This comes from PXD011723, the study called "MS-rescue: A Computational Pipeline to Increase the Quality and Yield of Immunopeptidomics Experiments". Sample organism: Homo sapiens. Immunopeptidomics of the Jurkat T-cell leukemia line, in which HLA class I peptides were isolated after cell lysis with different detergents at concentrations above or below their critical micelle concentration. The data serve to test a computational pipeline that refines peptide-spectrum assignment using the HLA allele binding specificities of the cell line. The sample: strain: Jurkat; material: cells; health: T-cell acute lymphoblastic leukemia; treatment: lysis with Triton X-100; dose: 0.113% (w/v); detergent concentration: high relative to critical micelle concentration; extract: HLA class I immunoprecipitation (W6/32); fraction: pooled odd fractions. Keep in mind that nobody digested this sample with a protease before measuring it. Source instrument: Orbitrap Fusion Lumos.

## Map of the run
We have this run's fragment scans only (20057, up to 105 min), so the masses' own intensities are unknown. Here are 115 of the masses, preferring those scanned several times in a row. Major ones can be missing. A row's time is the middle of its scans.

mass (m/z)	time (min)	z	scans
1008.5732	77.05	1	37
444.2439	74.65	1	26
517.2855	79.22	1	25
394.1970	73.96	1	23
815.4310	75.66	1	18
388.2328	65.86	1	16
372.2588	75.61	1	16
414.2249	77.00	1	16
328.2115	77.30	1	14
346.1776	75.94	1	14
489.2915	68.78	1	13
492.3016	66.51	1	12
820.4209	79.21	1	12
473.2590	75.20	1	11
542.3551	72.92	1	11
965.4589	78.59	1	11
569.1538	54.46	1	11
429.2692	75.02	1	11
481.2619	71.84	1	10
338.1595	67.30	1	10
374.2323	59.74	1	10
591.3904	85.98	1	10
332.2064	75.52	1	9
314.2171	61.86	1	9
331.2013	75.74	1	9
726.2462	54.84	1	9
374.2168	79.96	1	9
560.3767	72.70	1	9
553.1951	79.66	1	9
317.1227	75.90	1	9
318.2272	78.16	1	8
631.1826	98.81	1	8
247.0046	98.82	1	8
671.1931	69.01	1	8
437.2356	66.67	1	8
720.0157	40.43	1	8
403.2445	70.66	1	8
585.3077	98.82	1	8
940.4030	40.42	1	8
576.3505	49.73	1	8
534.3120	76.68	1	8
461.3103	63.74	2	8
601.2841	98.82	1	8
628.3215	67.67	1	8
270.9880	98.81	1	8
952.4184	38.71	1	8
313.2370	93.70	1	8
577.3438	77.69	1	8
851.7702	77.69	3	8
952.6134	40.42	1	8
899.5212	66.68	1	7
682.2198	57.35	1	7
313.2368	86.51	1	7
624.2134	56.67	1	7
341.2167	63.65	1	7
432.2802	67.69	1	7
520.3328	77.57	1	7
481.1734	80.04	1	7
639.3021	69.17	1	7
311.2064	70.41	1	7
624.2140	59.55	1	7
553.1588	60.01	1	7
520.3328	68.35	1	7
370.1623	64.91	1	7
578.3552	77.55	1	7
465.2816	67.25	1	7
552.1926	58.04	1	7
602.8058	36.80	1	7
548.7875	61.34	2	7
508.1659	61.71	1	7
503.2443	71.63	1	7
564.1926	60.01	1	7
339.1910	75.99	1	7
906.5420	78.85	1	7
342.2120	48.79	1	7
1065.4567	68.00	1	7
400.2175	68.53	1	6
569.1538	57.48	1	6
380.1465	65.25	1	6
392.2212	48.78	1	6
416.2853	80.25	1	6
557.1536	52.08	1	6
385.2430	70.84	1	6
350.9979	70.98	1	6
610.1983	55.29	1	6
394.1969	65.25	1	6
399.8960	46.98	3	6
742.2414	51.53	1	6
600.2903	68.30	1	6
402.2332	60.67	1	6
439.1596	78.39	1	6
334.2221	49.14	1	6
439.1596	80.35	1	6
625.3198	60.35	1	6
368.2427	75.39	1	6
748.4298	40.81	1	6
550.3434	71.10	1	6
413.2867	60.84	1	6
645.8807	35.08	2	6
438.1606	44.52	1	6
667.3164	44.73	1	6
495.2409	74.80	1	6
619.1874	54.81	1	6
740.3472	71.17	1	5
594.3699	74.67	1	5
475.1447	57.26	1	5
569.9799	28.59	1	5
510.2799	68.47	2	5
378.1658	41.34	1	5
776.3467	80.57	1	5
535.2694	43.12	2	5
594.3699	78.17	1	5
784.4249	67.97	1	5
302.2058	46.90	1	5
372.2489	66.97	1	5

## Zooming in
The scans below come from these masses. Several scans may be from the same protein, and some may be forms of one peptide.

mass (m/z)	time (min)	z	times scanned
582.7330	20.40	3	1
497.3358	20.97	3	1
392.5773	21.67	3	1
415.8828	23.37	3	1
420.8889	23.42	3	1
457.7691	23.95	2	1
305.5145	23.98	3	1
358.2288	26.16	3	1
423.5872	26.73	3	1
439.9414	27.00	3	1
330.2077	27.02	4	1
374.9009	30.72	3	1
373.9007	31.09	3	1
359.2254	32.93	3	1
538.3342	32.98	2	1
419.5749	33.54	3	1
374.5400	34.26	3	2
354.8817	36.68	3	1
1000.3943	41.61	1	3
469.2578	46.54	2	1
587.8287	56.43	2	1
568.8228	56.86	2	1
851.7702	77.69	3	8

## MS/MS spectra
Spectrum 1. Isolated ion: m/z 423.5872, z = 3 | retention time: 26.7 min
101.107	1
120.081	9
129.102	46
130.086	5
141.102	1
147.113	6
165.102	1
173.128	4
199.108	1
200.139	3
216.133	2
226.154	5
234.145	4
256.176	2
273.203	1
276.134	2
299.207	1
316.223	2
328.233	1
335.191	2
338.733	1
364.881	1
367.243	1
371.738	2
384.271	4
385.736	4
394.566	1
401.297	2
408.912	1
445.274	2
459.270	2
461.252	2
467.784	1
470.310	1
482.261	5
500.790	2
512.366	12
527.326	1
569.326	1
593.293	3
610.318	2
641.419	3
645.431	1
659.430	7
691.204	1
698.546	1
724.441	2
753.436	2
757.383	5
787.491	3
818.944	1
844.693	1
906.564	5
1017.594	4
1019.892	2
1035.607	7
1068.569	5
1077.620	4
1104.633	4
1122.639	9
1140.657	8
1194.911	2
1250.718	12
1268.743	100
Peptide call: RVKKFQFTSK (very high)
Identified fragments:
147.113  y1+
234.145  y2+
335.191  y3+
482.261  y4+
610.318  y5+
757.383  y6+
256.176  b2+
384.271  b3+
512.366  b4+
659.430  b5+
787.491  b6+
467.784  b7++
1035.607  b8+
1122.639  b9+
129.102  y1-H2O+
130.086  y1-NH3+
216.133  y2-H2O+
593.293  y5-NH3+
120.081  b2-NH3++
367.243  b3-NH3+
641.419  b5-H2O+
385.736  b6-NH3++
459.270  b7-NH3++
1017.594  b8-H2O+
1104.633  b9-H2O+
1268.743  p+
101.107  imm(K)

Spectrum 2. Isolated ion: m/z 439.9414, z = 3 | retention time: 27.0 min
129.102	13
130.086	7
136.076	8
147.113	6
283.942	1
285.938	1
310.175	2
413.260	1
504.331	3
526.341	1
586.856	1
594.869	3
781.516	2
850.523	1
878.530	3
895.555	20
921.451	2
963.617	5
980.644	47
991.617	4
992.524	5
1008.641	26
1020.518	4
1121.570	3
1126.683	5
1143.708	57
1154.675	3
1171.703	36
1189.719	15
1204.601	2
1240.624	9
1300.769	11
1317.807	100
Peptide call: RQKLVRNIYK (very high)
Identified fragments:
147.113  y1+
310.175  y2+
413.260  b3+
526.341  b4+
781.516  b6+
895.555  b7+
1008.641  b8+
1171.703  b9+
129.102  y1-H2O+
130.086  y1-NH3+
878.530  b7-NH3+
991.617  b8-NH3+
1154.675  b9-NH3+
980.644  a8+
1143.708  a9+
1317.807  p+
136.076  imm(Y)

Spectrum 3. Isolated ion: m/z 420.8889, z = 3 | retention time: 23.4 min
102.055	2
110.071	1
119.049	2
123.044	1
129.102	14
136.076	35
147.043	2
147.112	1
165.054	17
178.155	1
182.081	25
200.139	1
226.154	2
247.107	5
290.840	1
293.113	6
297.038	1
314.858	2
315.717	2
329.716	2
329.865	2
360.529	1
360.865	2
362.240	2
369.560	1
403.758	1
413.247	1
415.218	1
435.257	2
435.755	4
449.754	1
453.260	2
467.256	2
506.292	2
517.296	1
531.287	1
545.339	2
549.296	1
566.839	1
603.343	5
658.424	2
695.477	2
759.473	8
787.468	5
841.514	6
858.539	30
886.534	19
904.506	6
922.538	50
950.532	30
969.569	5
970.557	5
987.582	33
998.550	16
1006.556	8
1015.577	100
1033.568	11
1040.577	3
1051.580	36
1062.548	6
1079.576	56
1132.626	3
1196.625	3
Peptide call: KRRKM(+15.99)AYEY (high)
Identified fragments:
182.081  y1+
787.468  b6+
950.532  b7+
1079.576  b8+
293.113  y2-H2O+
886.534  b7-CH4SO+
467.256  b7-NH3++
1015.577  b8-CH4SO+
1062.548  b8-NH3+
531.287  b8-H2O++
759.473  a6+
922.538  a7+
1051.580  a8+
415.218  p-NH3+++
102.055  imm(E)
136.076  imm(Y)

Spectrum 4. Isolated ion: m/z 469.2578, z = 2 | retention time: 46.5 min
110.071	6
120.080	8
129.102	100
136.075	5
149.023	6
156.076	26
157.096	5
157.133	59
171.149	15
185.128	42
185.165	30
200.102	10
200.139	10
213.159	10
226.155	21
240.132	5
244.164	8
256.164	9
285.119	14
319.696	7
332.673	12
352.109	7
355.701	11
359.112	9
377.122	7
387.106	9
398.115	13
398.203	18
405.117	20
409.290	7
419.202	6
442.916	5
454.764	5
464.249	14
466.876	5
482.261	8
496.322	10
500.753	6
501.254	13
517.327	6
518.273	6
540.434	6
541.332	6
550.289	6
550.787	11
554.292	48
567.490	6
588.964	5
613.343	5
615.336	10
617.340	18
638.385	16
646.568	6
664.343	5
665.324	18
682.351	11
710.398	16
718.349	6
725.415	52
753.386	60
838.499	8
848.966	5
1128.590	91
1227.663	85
Peptide call: ALAQGVLEH (very high)
Identified fragments:
156.076  y1+
285.119  y2+
398.203  y3+
554.292  y5+
682.351  y6+
753.386  y7+
185.128  b2+
256.164  b3+
240.132  y4-H2O++
664.343  y6-H2O+
665.324  y6-NH3+
332.673  y6-H2O++
157.133  a2+
110.071  imm(H)

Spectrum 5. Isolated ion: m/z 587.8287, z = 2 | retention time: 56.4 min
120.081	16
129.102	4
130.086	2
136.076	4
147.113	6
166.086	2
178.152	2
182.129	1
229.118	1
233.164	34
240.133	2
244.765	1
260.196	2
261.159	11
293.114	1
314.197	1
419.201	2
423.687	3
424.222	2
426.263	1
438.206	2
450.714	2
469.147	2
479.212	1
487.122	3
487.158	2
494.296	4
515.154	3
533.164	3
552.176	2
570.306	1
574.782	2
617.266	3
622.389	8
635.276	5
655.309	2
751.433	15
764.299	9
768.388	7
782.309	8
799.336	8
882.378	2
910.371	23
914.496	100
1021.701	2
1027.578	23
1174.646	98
Peptide call: FLYEKSFLK (very high)
Identified fragments:
147.113  y1+
260.196  y2+
494.296  y4+
622.389  y5+
751.433  y6+
914.496  y7+
1027.578  y8+
261.159  b2+
424.222  b3+
768.388  b6+
129.102  y1-H2O+
130.086  y1-NH3+
233.164  a2+
1174.646  p+
293.114  internal YE
120.081  imm(F)
136.076  imm(Y)

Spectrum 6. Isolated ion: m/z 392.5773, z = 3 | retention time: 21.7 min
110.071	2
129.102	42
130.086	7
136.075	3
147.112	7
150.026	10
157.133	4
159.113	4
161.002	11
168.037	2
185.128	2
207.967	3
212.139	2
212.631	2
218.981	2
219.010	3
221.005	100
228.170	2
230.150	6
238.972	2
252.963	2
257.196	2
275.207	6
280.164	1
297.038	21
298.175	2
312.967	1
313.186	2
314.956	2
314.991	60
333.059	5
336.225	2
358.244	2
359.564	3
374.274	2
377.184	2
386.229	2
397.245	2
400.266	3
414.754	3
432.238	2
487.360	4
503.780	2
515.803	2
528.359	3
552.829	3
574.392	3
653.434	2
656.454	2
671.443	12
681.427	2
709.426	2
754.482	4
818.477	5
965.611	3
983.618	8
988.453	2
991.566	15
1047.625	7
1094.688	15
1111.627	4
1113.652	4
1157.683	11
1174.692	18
Peptide call: KTKM(+15.99)PSLVKK (high)
Identified fragments:
147.112  y1+
275.207  y2+
374.274  y3+
487.360  y4+
574.392  y5+
671.443  y6+
336.225  y6++
818.477  y7+
1047.625  y9+
230.150  b2+
358.244  b3+
129.102  y1-H2O+
130.086  y1-NH3+
257.196  y2-H2O+
653.434  y6-H2O+
754.482  y7-CH4SO+
983.618  y9-CH4SO+
515.803  y9-NH3++
212.139  b2-H2O+
965.611  b9-CH4SO+

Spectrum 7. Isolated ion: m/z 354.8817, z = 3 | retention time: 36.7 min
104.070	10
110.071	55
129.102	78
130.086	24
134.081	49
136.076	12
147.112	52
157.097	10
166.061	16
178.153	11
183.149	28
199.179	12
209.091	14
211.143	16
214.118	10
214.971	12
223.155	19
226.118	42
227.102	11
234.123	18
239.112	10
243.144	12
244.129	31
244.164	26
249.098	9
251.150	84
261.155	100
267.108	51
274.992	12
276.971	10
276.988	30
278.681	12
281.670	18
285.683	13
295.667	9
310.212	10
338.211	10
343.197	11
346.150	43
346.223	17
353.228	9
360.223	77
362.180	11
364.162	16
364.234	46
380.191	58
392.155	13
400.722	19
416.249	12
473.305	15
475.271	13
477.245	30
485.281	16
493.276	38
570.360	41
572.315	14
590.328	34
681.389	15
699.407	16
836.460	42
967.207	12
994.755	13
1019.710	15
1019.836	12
Peptide call: LLHEPIVNK (very high)
Identified fragments:
147.112  y1+
261.155  y2+
360.223  y3+
473.305  y4+
570.360  y5+
285.683  y5++
699.407  y6+
836.460  y7+
475.271  y8++
364.234  b3+
493.276  b4+
590.328  b5+
295.667  b5++
129.102  y1-H2O+
130.086  y1-NH3+
243.144  y2-H2O+
244.129  y2-NH3+
343.197  y3-NH3+
681.389  y6-H2O+
346.223  b3-H2O+
572.315  b5-H2O+
199.179  a2+
183.149  internal PI-CO
209.091  internal EP-H2O
211.143  internal PI
214.118  internal VN
223.155  internal LH-CO
227.102  internal EP
239.112  internal HE-CO
249.098  internal HE-H2O
251.150  internal LH
267.108  internal HE
310.212  internal PIV
346.150  internal HEP-H2O
362.180  internal LHE-H2O
364.162  internal HEP
380.191  internal LHE
477.245  internal LHEP
110.071  imm(H)

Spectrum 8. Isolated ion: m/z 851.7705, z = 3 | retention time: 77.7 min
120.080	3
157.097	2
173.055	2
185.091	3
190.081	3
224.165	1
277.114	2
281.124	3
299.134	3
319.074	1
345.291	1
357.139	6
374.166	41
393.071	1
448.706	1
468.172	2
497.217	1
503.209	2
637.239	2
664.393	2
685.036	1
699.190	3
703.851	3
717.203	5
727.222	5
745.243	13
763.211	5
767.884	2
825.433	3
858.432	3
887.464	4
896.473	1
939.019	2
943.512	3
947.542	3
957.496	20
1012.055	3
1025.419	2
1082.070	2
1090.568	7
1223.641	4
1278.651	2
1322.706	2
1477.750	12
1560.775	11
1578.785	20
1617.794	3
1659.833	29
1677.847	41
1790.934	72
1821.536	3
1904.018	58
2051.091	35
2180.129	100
Peptide call: EDRGITSVVPSHQATVLLFEPSNG (very high)
Identified fragments:
190.081  y2+
277.114  y3+
374.166  y4+
503.209  y5+
858.432  b8+
957.496  b9+
1278.651  b12+
703.851  b13++
1477.750  b14+
1578.785  b15+
1677.847  b16+
1790.934  b17+
1904.018  b18+
2051.091  b19+
2180.129  b20+
1090.568  b20++
173.055  y2-NH3+
357.139  y4-NH3+
1560.775  b15-H2O+
1659.833  b16-H2O+
887.464  b17-NH3++
943.512  b18-H2O++
157.097  internal PS-CO
185.091  internal PS
281.124  internal PSN-H2O
299.134  internal PSN
120.080  imm(F)

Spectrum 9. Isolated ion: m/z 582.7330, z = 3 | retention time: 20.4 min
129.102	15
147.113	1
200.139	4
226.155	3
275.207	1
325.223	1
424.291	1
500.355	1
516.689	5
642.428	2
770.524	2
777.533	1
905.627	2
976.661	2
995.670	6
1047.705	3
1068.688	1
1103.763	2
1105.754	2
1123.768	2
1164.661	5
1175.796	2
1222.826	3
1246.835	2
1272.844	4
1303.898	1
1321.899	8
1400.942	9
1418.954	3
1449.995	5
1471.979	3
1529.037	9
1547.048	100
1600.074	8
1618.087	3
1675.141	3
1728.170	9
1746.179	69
Peptide call: AKPKVVKPKKAAPKKK (very high)
Identified fragments:
147.113  y1+
275.207  y2+
500.355  y4+
642.428  y6+
770.524  y7+
995.670  y9+
1123.768  y10+
1222.826  y11+
1321.899  y12+
1449.995  y13+
1547.048  y14+
1675.141  y15+
200.139  b2+
976.661  b9+
1175.796  b11+
1246.835  b12+
1471.979  b14+
1600.074  b15+
129.102  y1-H2O+
1746.179  p+
226.155  internal KP
325.223  internal PKV
424.291  internal PKVV

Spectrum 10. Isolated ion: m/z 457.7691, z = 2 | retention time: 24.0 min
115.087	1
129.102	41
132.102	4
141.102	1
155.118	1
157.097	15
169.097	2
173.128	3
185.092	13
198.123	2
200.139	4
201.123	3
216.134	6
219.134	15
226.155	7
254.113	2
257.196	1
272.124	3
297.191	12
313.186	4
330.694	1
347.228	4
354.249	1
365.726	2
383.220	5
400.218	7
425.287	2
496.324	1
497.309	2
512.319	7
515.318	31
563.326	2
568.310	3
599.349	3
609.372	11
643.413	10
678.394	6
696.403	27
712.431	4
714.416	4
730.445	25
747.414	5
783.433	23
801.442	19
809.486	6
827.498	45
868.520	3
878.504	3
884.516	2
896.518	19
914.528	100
Peptide call: SPSKPAKSL (very high)
Identified fragments:
132.102  y1+
219.134  y2+
347.228  y3+
515.318  y5+
643.413  y6+
730.445  y7+
365.726  y7++
827.498  y8+
185.092  b2+
272.124  b3+
400.218  b4+
568.310  b6+
696.403  b7+
783.433  b8+
201.123  y2-H2O+
497.309  y5-H2O+
712.431  y7-H2O+
809.486  y8-H2O+
254.113  b3-H2O+
678.394  b7-H2O+
383.220  b8-H2O++
157.097  a2+
914.528  p+
141.102  internal PA-CO
169.097  internal PA
198.123  internal SK-H2O
200.139  internal AK
216.134  internal SK
226.155  internal KP
297.191  internal KPA
313.186  internal PSK
425.287  internal KPAK
609.372  internal PSKPAK

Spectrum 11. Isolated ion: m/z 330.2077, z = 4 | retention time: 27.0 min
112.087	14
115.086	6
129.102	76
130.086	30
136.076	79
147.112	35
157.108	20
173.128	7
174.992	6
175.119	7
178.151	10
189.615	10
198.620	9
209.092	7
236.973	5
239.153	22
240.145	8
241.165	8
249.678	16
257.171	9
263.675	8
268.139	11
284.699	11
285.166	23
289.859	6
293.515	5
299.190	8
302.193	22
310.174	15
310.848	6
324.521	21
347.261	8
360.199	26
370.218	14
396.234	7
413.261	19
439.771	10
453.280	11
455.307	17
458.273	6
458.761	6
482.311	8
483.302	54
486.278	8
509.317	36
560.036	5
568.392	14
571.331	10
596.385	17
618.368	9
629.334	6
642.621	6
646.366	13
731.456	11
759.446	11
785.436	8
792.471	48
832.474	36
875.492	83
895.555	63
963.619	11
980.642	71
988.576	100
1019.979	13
The same neutral mass as scan 2, at another charge and at about the same time. Recurring here: that scan's b3+, b7+, y1+ and y2+.
Peptide call: RQKLVRNIYK (very high)
Identified fragments:
147.112  y1+
310.174  y2+
792.471  y6+
453.280  y7++
285.166  b2+
413.261  b3+
263.675  b4++
895.555  b7+
299.190  b7+++
129.102  y1-H2O+
130.086  y1-NH3+
268.139  b2-NH3+
396.234  b3-NH3+
198.620  b3-NH3++
509.317  b4-NH3+
439.771  b7-NH3++
257.171  a2+
370.218  internal VRN
483.302  internal LVRN
112.087  imm(R-NH3)
136.076  imm(Y)

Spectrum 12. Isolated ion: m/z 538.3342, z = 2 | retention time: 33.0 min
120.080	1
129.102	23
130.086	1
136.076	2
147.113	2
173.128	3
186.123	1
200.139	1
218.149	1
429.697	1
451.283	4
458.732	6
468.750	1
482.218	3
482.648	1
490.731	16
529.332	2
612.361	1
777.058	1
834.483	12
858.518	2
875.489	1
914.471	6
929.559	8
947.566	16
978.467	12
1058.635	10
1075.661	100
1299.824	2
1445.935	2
Peptide call: KLAERFLAK (very high)
Identified fragments:
147.113  y1+
218.149  y2+
834.483  y7+
947.566  y8+
858.518  b7+
929.559  b8+
129.102  y1-H2O+
130.086  y1-NH3+
200.139  y2-H2O+
529.332  p-H2O++
1075.661  p+
120.080  imm(F)

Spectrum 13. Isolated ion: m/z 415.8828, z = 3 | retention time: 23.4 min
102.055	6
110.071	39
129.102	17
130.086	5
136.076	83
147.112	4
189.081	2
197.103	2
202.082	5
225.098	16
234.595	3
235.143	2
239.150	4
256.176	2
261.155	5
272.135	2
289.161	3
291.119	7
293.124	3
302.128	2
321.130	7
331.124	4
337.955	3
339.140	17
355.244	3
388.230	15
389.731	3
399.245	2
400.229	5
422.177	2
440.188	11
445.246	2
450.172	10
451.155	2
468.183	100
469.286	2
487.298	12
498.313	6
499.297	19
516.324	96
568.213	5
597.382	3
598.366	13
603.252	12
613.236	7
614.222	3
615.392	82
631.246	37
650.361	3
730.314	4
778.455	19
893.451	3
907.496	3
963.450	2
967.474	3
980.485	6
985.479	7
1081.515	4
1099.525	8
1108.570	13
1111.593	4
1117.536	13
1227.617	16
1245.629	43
Peptide call: HSNEYVVRNK (very high)
Identified fragments:
147.112  y1+
261.155  y2+
516.324  y4+
615.392  y5+
778.455  y6+
389.731  y6++
907.496  y7+
1108.570  y9+
225.098  b2+
339.140  b3+
468.183  b4+
234.595  b4++
631.246  b5+
730.314  b6+
985.479  b8+
1099.525  b9+
129.102  y1-H2O+
130.086  y1-NH3+
399.245  y3-H2O+
400.229  y3-NH3+
498.313  y4-H2O+
499.297  y4-NH3+
598.366  y5-NH3+
445.246  y7-H2O++
321.130  b3-H2O+
450.172  b4-H2O+
451.155  b4-NH3+
613.236  b5-H2O+
614.222  b5-NH3+
967.474  b8-H2O+
1081.515  b9-H2O+
197.103  a2+
440.188  a4+
603.252  a5+
1245.629  p+
202.082  internal SN
256.176  internal VR
331.124  internal SNE
355.244  internal VVR
469.286  internal VVRN
102.055  imm(E)
110.071  imm(H)
136.076  imm(Y)

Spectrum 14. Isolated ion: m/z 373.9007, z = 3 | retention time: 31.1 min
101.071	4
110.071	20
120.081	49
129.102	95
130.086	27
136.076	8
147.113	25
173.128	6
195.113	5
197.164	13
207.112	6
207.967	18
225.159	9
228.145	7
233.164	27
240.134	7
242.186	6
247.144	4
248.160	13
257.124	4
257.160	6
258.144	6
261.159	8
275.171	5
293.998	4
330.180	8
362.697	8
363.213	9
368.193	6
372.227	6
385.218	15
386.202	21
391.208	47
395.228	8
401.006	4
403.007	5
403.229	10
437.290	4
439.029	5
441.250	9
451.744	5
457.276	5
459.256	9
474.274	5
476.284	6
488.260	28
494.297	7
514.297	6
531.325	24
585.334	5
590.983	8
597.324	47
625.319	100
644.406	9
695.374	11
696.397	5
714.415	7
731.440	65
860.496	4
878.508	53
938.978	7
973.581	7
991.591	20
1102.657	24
Peptide call: KLFSLKQQK (very high)
Identified fragments:
147.113  y1+
275.171  y2+
403.229  y3+
531.325  y4+
644.406  y5+
731.440  y6+
878.508  y7+
991.591  y8+
242.186  b2+
476.284  b4+
973.581  b8+
129.102  y1-H2O+
130.086  y1-NH3+
257.160  y2-H2O+
258.144  y2-NH3+
385.218  y3-H2O+
386.202  y3-NH3+
514.297  y4-NH3+
714.415  y6-NH3+
860.496  y7-H2O+
225.159  b2-NH3+
372.227  b3-NH3+
459.256  b4-NH3+
457.276  internal SLKQ
101.071  imm(Q)
120.081  imm(F)
Probably co-isolated: RAYPHVFTK/3 at m/z 373.54, with b2+ 228.145, y2+ 248.160, b3+ 391.208, y3+ 395.228, b4+ 488.260, y4+ 494.297, b5+ 625.319

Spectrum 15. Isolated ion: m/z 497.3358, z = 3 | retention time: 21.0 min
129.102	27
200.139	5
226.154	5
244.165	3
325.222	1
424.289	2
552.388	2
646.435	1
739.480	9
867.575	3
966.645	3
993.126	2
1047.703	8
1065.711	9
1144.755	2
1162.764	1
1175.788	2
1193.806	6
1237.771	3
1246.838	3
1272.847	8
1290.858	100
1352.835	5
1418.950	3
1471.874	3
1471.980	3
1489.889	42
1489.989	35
Compared with scan 9, this peptide measures about 256.19 Da lighter. The peaks in common include scan 9's b2+, b11+ and b12+. Moved by the same mass: scan 9's y4+ to 244.165 (y2+ here), y9+ to 739.480 (y7+ here), y10+ to 867.575 (y8+ here), y11+ to 966.645 (y9+ here), y12+ to 1065.711 (y10+ here).
Peptide call: AKPKVVKPKKAAPK (very high)
Identified fragments:
244.165  y2+
739.480  y7+
867.575  y8+
966.645  y9+
1065.711  y10+
1193.806  y11+
1290.858  y12+
1418.950  y13+
200.139  b2+
1175.788  b11+
1246.838  b12+
129.102  y1-H2O+
226.154  y2-H2O+
1489.989  p+
325.222  internal PKV
424.289  internal PKVV
552.388  internal PKVVK

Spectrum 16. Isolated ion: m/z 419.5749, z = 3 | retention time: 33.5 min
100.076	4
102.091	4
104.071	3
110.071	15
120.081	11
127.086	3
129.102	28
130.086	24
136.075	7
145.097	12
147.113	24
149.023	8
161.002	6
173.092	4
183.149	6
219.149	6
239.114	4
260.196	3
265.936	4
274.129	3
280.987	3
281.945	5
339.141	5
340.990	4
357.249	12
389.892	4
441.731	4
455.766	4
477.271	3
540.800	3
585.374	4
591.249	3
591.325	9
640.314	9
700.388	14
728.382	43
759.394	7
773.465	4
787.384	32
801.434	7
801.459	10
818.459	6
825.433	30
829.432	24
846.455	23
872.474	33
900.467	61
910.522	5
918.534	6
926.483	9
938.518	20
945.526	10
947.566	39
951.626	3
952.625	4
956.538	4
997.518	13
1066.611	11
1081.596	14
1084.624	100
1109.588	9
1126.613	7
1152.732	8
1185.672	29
Peptide call: ATHSSRFIPLK (very high)
Identified fragments:
147.113  y1+
260.196  y2+
357.249  y3+
947.566  y8+
1084.624  y9+
1185.672  y10+
173.092  b2+
640.314  b6+
787.384  b7+
900.467  b8+
997.518  b9+
129.102  y1-H2O+
130.086  y1-NH3+
1066.611  y9-H2O+
441.731  b8-H2O++
145.097  a2+
872.474  a8+
239.114  internal TH
110.071  imm(H)
120.081  imm(F)

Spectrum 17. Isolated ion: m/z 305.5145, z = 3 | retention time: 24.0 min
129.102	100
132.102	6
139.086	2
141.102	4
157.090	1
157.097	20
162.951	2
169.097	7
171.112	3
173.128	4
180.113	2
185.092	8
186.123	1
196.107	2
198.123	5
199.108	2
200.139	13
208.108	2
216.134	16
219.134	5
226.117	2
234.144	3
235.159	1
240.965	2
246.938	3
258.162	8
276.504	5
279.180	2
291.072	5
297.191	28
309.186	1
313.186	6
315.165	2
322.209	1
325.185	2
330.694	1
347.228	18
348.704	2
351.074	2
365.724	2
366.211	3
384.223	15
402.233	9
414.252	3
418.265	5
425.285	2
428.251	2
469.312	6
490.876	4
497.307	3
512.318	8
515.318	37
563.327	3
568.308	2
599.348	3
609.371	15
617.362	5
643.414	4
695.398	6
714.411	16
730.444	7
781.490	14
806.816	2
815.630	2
Same neutral mass as scan 10, in a different charge state and at about the same time. Recurring here: scan 10's b6+, y1+, y2+, y3+, y5+, y6+, y7+ and y7++.
Peptide call: SPSKPAKSL (very high)
Identified fragments:
132.102  y1+
219.134  y2+
347.228  y3+
418.265  y4+
515.318  y5+
258.162  y5++
643.414  y6+
322.209  y6++
730.444  y7+
365.724  y7++
414.252  y8++
276.504  y8+++
185.092  b2+
568.308  b6+
348.704  b7++
497.307  y5-H2O+
157.097  a2+
297.191  internal KPA
313.186  internal PSK
384.223  internal SKPA
425.285  internal KPAK
609.371  internal PSKPAK

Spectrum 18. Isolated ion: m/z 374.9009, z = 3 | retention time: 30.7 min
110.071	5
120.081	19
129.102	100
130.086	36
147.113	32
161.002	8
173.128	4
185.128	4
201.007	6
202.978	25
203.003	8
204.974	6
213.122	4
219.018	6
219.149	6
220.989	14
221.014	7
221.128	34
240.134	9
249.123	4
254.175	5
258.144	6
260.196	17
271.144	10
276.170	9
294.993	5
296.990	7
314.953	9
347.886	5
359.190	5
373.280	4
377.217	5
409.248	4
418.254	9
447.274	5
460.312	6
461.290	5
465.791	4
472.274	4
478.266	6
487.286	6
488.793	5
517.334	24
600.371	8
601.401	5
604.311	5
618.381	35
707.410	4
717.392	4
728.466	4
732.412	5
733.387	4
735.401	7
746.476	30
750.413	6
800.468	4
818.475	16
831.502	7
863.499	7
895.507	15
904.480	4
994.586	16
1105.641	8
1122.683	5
Peptide call: KTFKTGSILK (very high)
Identified fragments:
147.113  y1+
260.196  y2+
373.280  y3+
460.312  y4+
517.334  y5+
618.381  y6+
746.476  y7+
447.274  y8++
994.586  y9+
377.217  b3+
750.413  b7+
863.499  b8+
488.793  b9++
129.102  y1-H2O+
130.086  y1-NH3+
600.371  y6-H2O+
728.466  y7-H2O+
213.122  b2-NH3+
733.387  b7-NH3+
1122.683  p+
240.134  internal GSI-H2O
258.144  internal GSI
359.190  internal TGSI
478.266  internal TFKT
120.081  imm(F)

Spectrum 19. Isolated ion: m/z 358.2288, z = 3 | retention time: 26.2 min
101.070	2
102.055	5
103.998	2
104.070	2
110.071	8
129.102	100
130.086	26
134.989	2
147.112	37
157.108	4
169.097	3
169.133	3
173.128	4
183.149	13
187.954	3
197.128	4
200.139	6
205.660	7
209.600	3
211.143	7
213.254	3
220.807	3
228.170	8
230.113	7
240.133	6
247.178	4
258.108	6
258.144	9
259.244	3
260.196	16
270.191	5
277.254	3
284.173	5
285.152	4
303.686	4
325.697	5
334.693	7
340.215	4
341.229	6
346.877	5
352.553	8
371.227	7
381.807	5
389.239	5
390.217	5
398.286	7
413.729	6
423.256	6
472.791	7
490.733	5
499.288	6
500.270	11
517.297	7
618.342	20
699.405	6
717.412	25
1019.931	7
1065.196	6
Peptide call: KVKVTQELK (very high)
Identified fragments:
147.112  y1+
260.196  y2+
389.239  y3+
517.297  y4+
618.342  y5+
717.412  y6+
423.256  y7++
472.791  y8++
228.170  b2+
129.102  y1-H2O+
130.086  y1-NH3+
371.227  y3-H2O+
499.288  y4-H2O+
500.270  y4-NH3+
699.405  y6-H2O+
211.143  b2-NH3+
352.553  p-NH3+++
230.113  internal TQ
258.108  internal QE
101.070  imm(Q)
102.055  imm(E)

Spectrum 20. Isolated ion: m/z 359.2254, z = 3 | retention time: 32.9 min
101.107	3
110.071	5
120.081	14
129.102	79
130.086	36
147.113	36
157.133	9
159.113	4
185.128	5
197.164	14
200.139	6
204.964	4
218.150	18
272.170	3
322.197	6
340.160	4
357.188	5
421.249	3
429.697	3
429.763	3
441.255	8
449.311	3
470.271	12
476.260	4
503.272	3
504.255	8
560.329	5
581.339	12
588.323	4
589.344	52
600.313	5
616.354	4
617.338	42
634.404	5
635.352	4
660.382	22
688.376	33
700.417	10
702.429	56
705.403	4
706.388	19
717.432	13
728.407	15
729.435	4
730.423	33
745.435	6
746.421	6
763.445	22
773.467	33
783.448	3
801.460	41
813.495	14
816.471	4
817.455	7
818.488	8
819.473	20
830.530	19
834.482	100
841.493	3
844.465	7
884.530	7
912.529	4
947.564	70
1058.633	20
Same neutral mass as scan 12, in a different charge state and at about the same time. The peaks in common include scan 12's y1+, y2+, y7+ and y8+.
Peptide call: KLAERFLAK (very high)
Identified fragments:
147.113  y1+
218.150  y2+
634.404  y5+
763.445  y6+
834.482  y7+
947.564  y8+
745.435  b6+
429.763  b7++
129.102  y1-H2O+
130.086  y1-NH3+
200.139  y2-H2O+
746.421  y6-NH3+
816.471  y7-H2O+
817.455  y7-NH3+
581.339  b5-NH3+
728.407  b6-NH3+
841.493  b7-NH3+
421.249  b7-NH3++
912.529  b8-NH3+
101.107  a1+
357.188  internal AER
470.271  internal LAER
504.255  internal AERF
120.081  imm(F)

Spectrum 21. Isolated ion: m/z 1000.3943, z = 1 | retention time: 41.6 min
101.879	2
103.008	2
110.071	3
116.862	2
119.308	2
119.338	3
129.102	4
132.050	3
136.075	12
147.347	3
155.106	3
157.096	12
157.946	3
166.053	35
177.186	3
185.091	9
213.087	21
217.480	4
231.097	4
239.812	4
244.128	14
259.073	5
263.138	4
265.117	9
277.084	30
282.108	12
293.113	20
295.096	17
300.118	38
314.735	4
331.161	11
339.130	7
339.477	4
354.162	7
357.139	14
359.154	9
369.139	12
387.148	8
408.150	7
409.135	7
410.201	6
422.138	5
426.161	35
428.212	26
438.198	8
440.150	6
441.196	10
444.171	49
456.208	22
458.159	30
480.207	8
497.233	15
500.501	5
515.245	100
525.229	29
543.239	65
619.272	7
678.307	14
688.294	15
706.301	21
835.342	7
Peptide call: SPDSGVYEM(+15.99) (very high)
Identified fragments:
166.053  y1+
295.096  y2+
458.159  y3+
185.091  b2+
300.118  b3+
387.148  b4+
444.171  b5+
543.239  b6+
706.301  b7+
835.342  b8+
231.097  y2-CH4SO+
277.084  y2-H2O+
440.150  y3-H2O+
369.139  b4-H2O+
426.161  b5-H2O+
525.229  b6-H2O+
688.294  b7-H2O+
157.096  a2+
359.154  a4+
515.245  a6+
678.307  a7+
213.087  internal PD
244.128  internal SGV
263.138  internal VY
265.117  internal YE-CO
293.113  internal YE
357.139  internal PDSG
456.208  internal PDSGV
619.272  internal PDSGVY
136.075  imm(Y)

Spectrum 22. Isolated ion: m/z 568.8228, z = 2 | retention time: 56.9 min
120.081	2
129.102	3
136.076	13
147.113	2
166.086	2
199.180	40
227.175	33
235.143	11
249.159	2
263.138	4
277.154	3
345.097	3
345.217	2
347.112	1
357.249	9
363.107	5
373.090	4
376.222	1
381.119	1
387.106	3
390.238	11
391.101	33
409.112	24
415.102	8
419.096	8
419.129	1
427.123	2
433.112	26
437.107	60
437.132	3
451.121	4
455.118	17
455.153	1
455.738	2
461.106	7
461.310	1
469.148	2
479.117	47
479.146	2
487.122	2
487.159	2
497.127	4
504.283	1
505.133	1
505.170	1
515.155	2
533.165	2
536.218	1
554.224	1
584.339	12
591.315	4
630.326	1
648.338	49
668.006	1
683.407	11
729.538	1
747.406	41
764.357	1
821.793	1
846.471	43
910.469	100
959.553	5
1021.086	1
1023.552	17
Peptide call: ILYVGSM(+15.99)PLK (very high)
Identified fragments:
147.113  y1+
357.249  y3+
504.283  y4+
591.315  y5+
648.338  y6+
747.406  y7+
910.469  y8+
455.738  y8++
1023.552  y9+
227.175  b2+
390.238  b3+
129.102  y1-H2O+
584.339  y6-CH4SO+
630.326  y6-H2O+
683.407  y7-CH4SO+
846.471  y8-CH4SO+
959.553  y9-CH4SO+
199.180  a2+
235.143  internal YV-CO
249.159  internal LY-CO
263.138  internal YV
277.154  internal LY
376.222  internal LYV
136.076  imm(Y)

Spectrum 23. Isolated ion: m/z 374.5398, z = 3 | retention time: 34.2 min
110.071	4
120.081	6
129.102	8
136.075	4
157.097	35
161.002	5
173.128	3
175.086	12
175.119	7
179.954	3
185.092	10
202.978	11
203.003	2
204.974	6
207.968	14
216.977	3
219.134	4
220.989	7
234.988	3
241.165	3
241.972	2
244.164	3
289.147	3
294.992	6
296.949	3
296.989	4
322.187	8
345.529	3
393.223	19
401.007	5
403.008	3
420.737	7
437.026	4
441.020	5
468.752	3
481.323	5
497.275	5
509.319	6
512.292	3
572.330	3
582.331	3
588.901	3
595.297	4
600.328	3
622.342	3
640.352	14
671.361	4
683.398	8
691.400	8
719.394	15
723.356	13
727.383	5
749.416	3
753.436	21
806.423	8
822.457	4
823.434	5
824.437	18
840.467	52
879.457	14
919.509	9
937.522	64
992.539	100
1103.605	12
Peptide call: SPPSLQRHSL (very high)
Identified fragments:
219.134  y2+
512.292  y4+
640.352  y5+
753.436  y6+
840.467  y7+
420.737  y7++
937.522  y8+
345.529  y9+++
185.092  b2+
622.342  y5-H2O+
822.457  y7-H2O+
823.434  y7-NH3+
919.509  y8-H2O+
157.097  a2+
582.331  internal PSLQR
719.394  internal PSLQRH
110.071  imm(H)

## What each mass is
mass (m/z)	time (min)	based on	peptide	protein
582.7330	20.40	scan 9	AKPKVVKPKKAAPKKK	H1-2
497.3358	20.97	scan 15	AKPKVVKPKKAAPK	H1-2
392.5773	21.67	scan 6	KTKM(+15.99)PSLVKK	FNBP4
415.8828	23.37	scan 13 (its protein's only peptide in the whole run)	HSNEYVVRNK	TTC3 (rests on one peptide)
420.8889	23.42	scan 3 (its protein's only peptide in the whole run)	KRRKM(+15.99)AYEY	MRPS14 (rests on one peptide)
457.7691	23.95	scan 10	SPSKPAKSL	CCZ1
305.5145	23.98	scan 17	SPSKPAKSL	CCZ1
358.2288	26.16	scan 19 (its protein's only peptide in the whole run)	KVKVTQELK	FCHSD2 (rests on one peptide)
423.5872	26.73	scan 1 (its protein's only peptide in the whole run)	RVKKFQFTSK	CERK (rests on one peptide)
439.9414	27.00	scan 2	RQKLVRNIYK	HELLS
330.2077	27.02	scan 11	RQKLVRNIYK	HELLS
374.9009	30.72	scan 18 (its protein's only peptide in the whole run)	KTFKTGSILK	E4F1 (rests on one peptide)
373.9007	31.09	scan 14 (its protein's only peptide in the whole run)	KLFSLKQQK	UBE2M (rests on one peptide)
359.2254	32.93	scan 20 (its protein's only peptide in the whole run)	KLAERFLAK	SRGAP2 (or a close relative) (rests on one peptide)
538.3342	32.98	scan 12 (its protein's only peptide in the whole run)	KLAERFLAK	SRGAP2 (or a close relative) (rests on one peptide)
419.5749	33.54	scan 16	ATHSSRFIPLK	RPS15
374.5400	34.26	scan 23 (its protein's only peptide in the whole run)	SPPSLQRHSL	FLT4 (rests on one peptide)
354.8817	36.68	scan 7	LLHEPIVNK	PES1
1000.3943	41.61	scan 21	SPDSGVYEM(+15.99)	PARP14
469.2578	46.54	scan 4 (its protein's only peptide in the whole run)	ALAQGVLEH	GPAA1 (rests on one peptide)
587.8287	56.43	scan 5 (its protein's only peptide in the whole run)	FLYEKSFLK	GZF1 (rests on one peptide)
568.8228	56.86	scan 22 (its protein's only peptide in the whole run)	ILYVGSM(+15.99)PLK	EXOSC1 (rests on one peptide)
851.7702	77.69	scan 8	EDRGITSVVPSHQATVLLFEPSNG	CRYM

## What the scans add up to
- Scans 9 and 15: 2 peptides of Histone H1.2 (H1-2, P16403). These scans cover residues 198-213 of its 213 residues.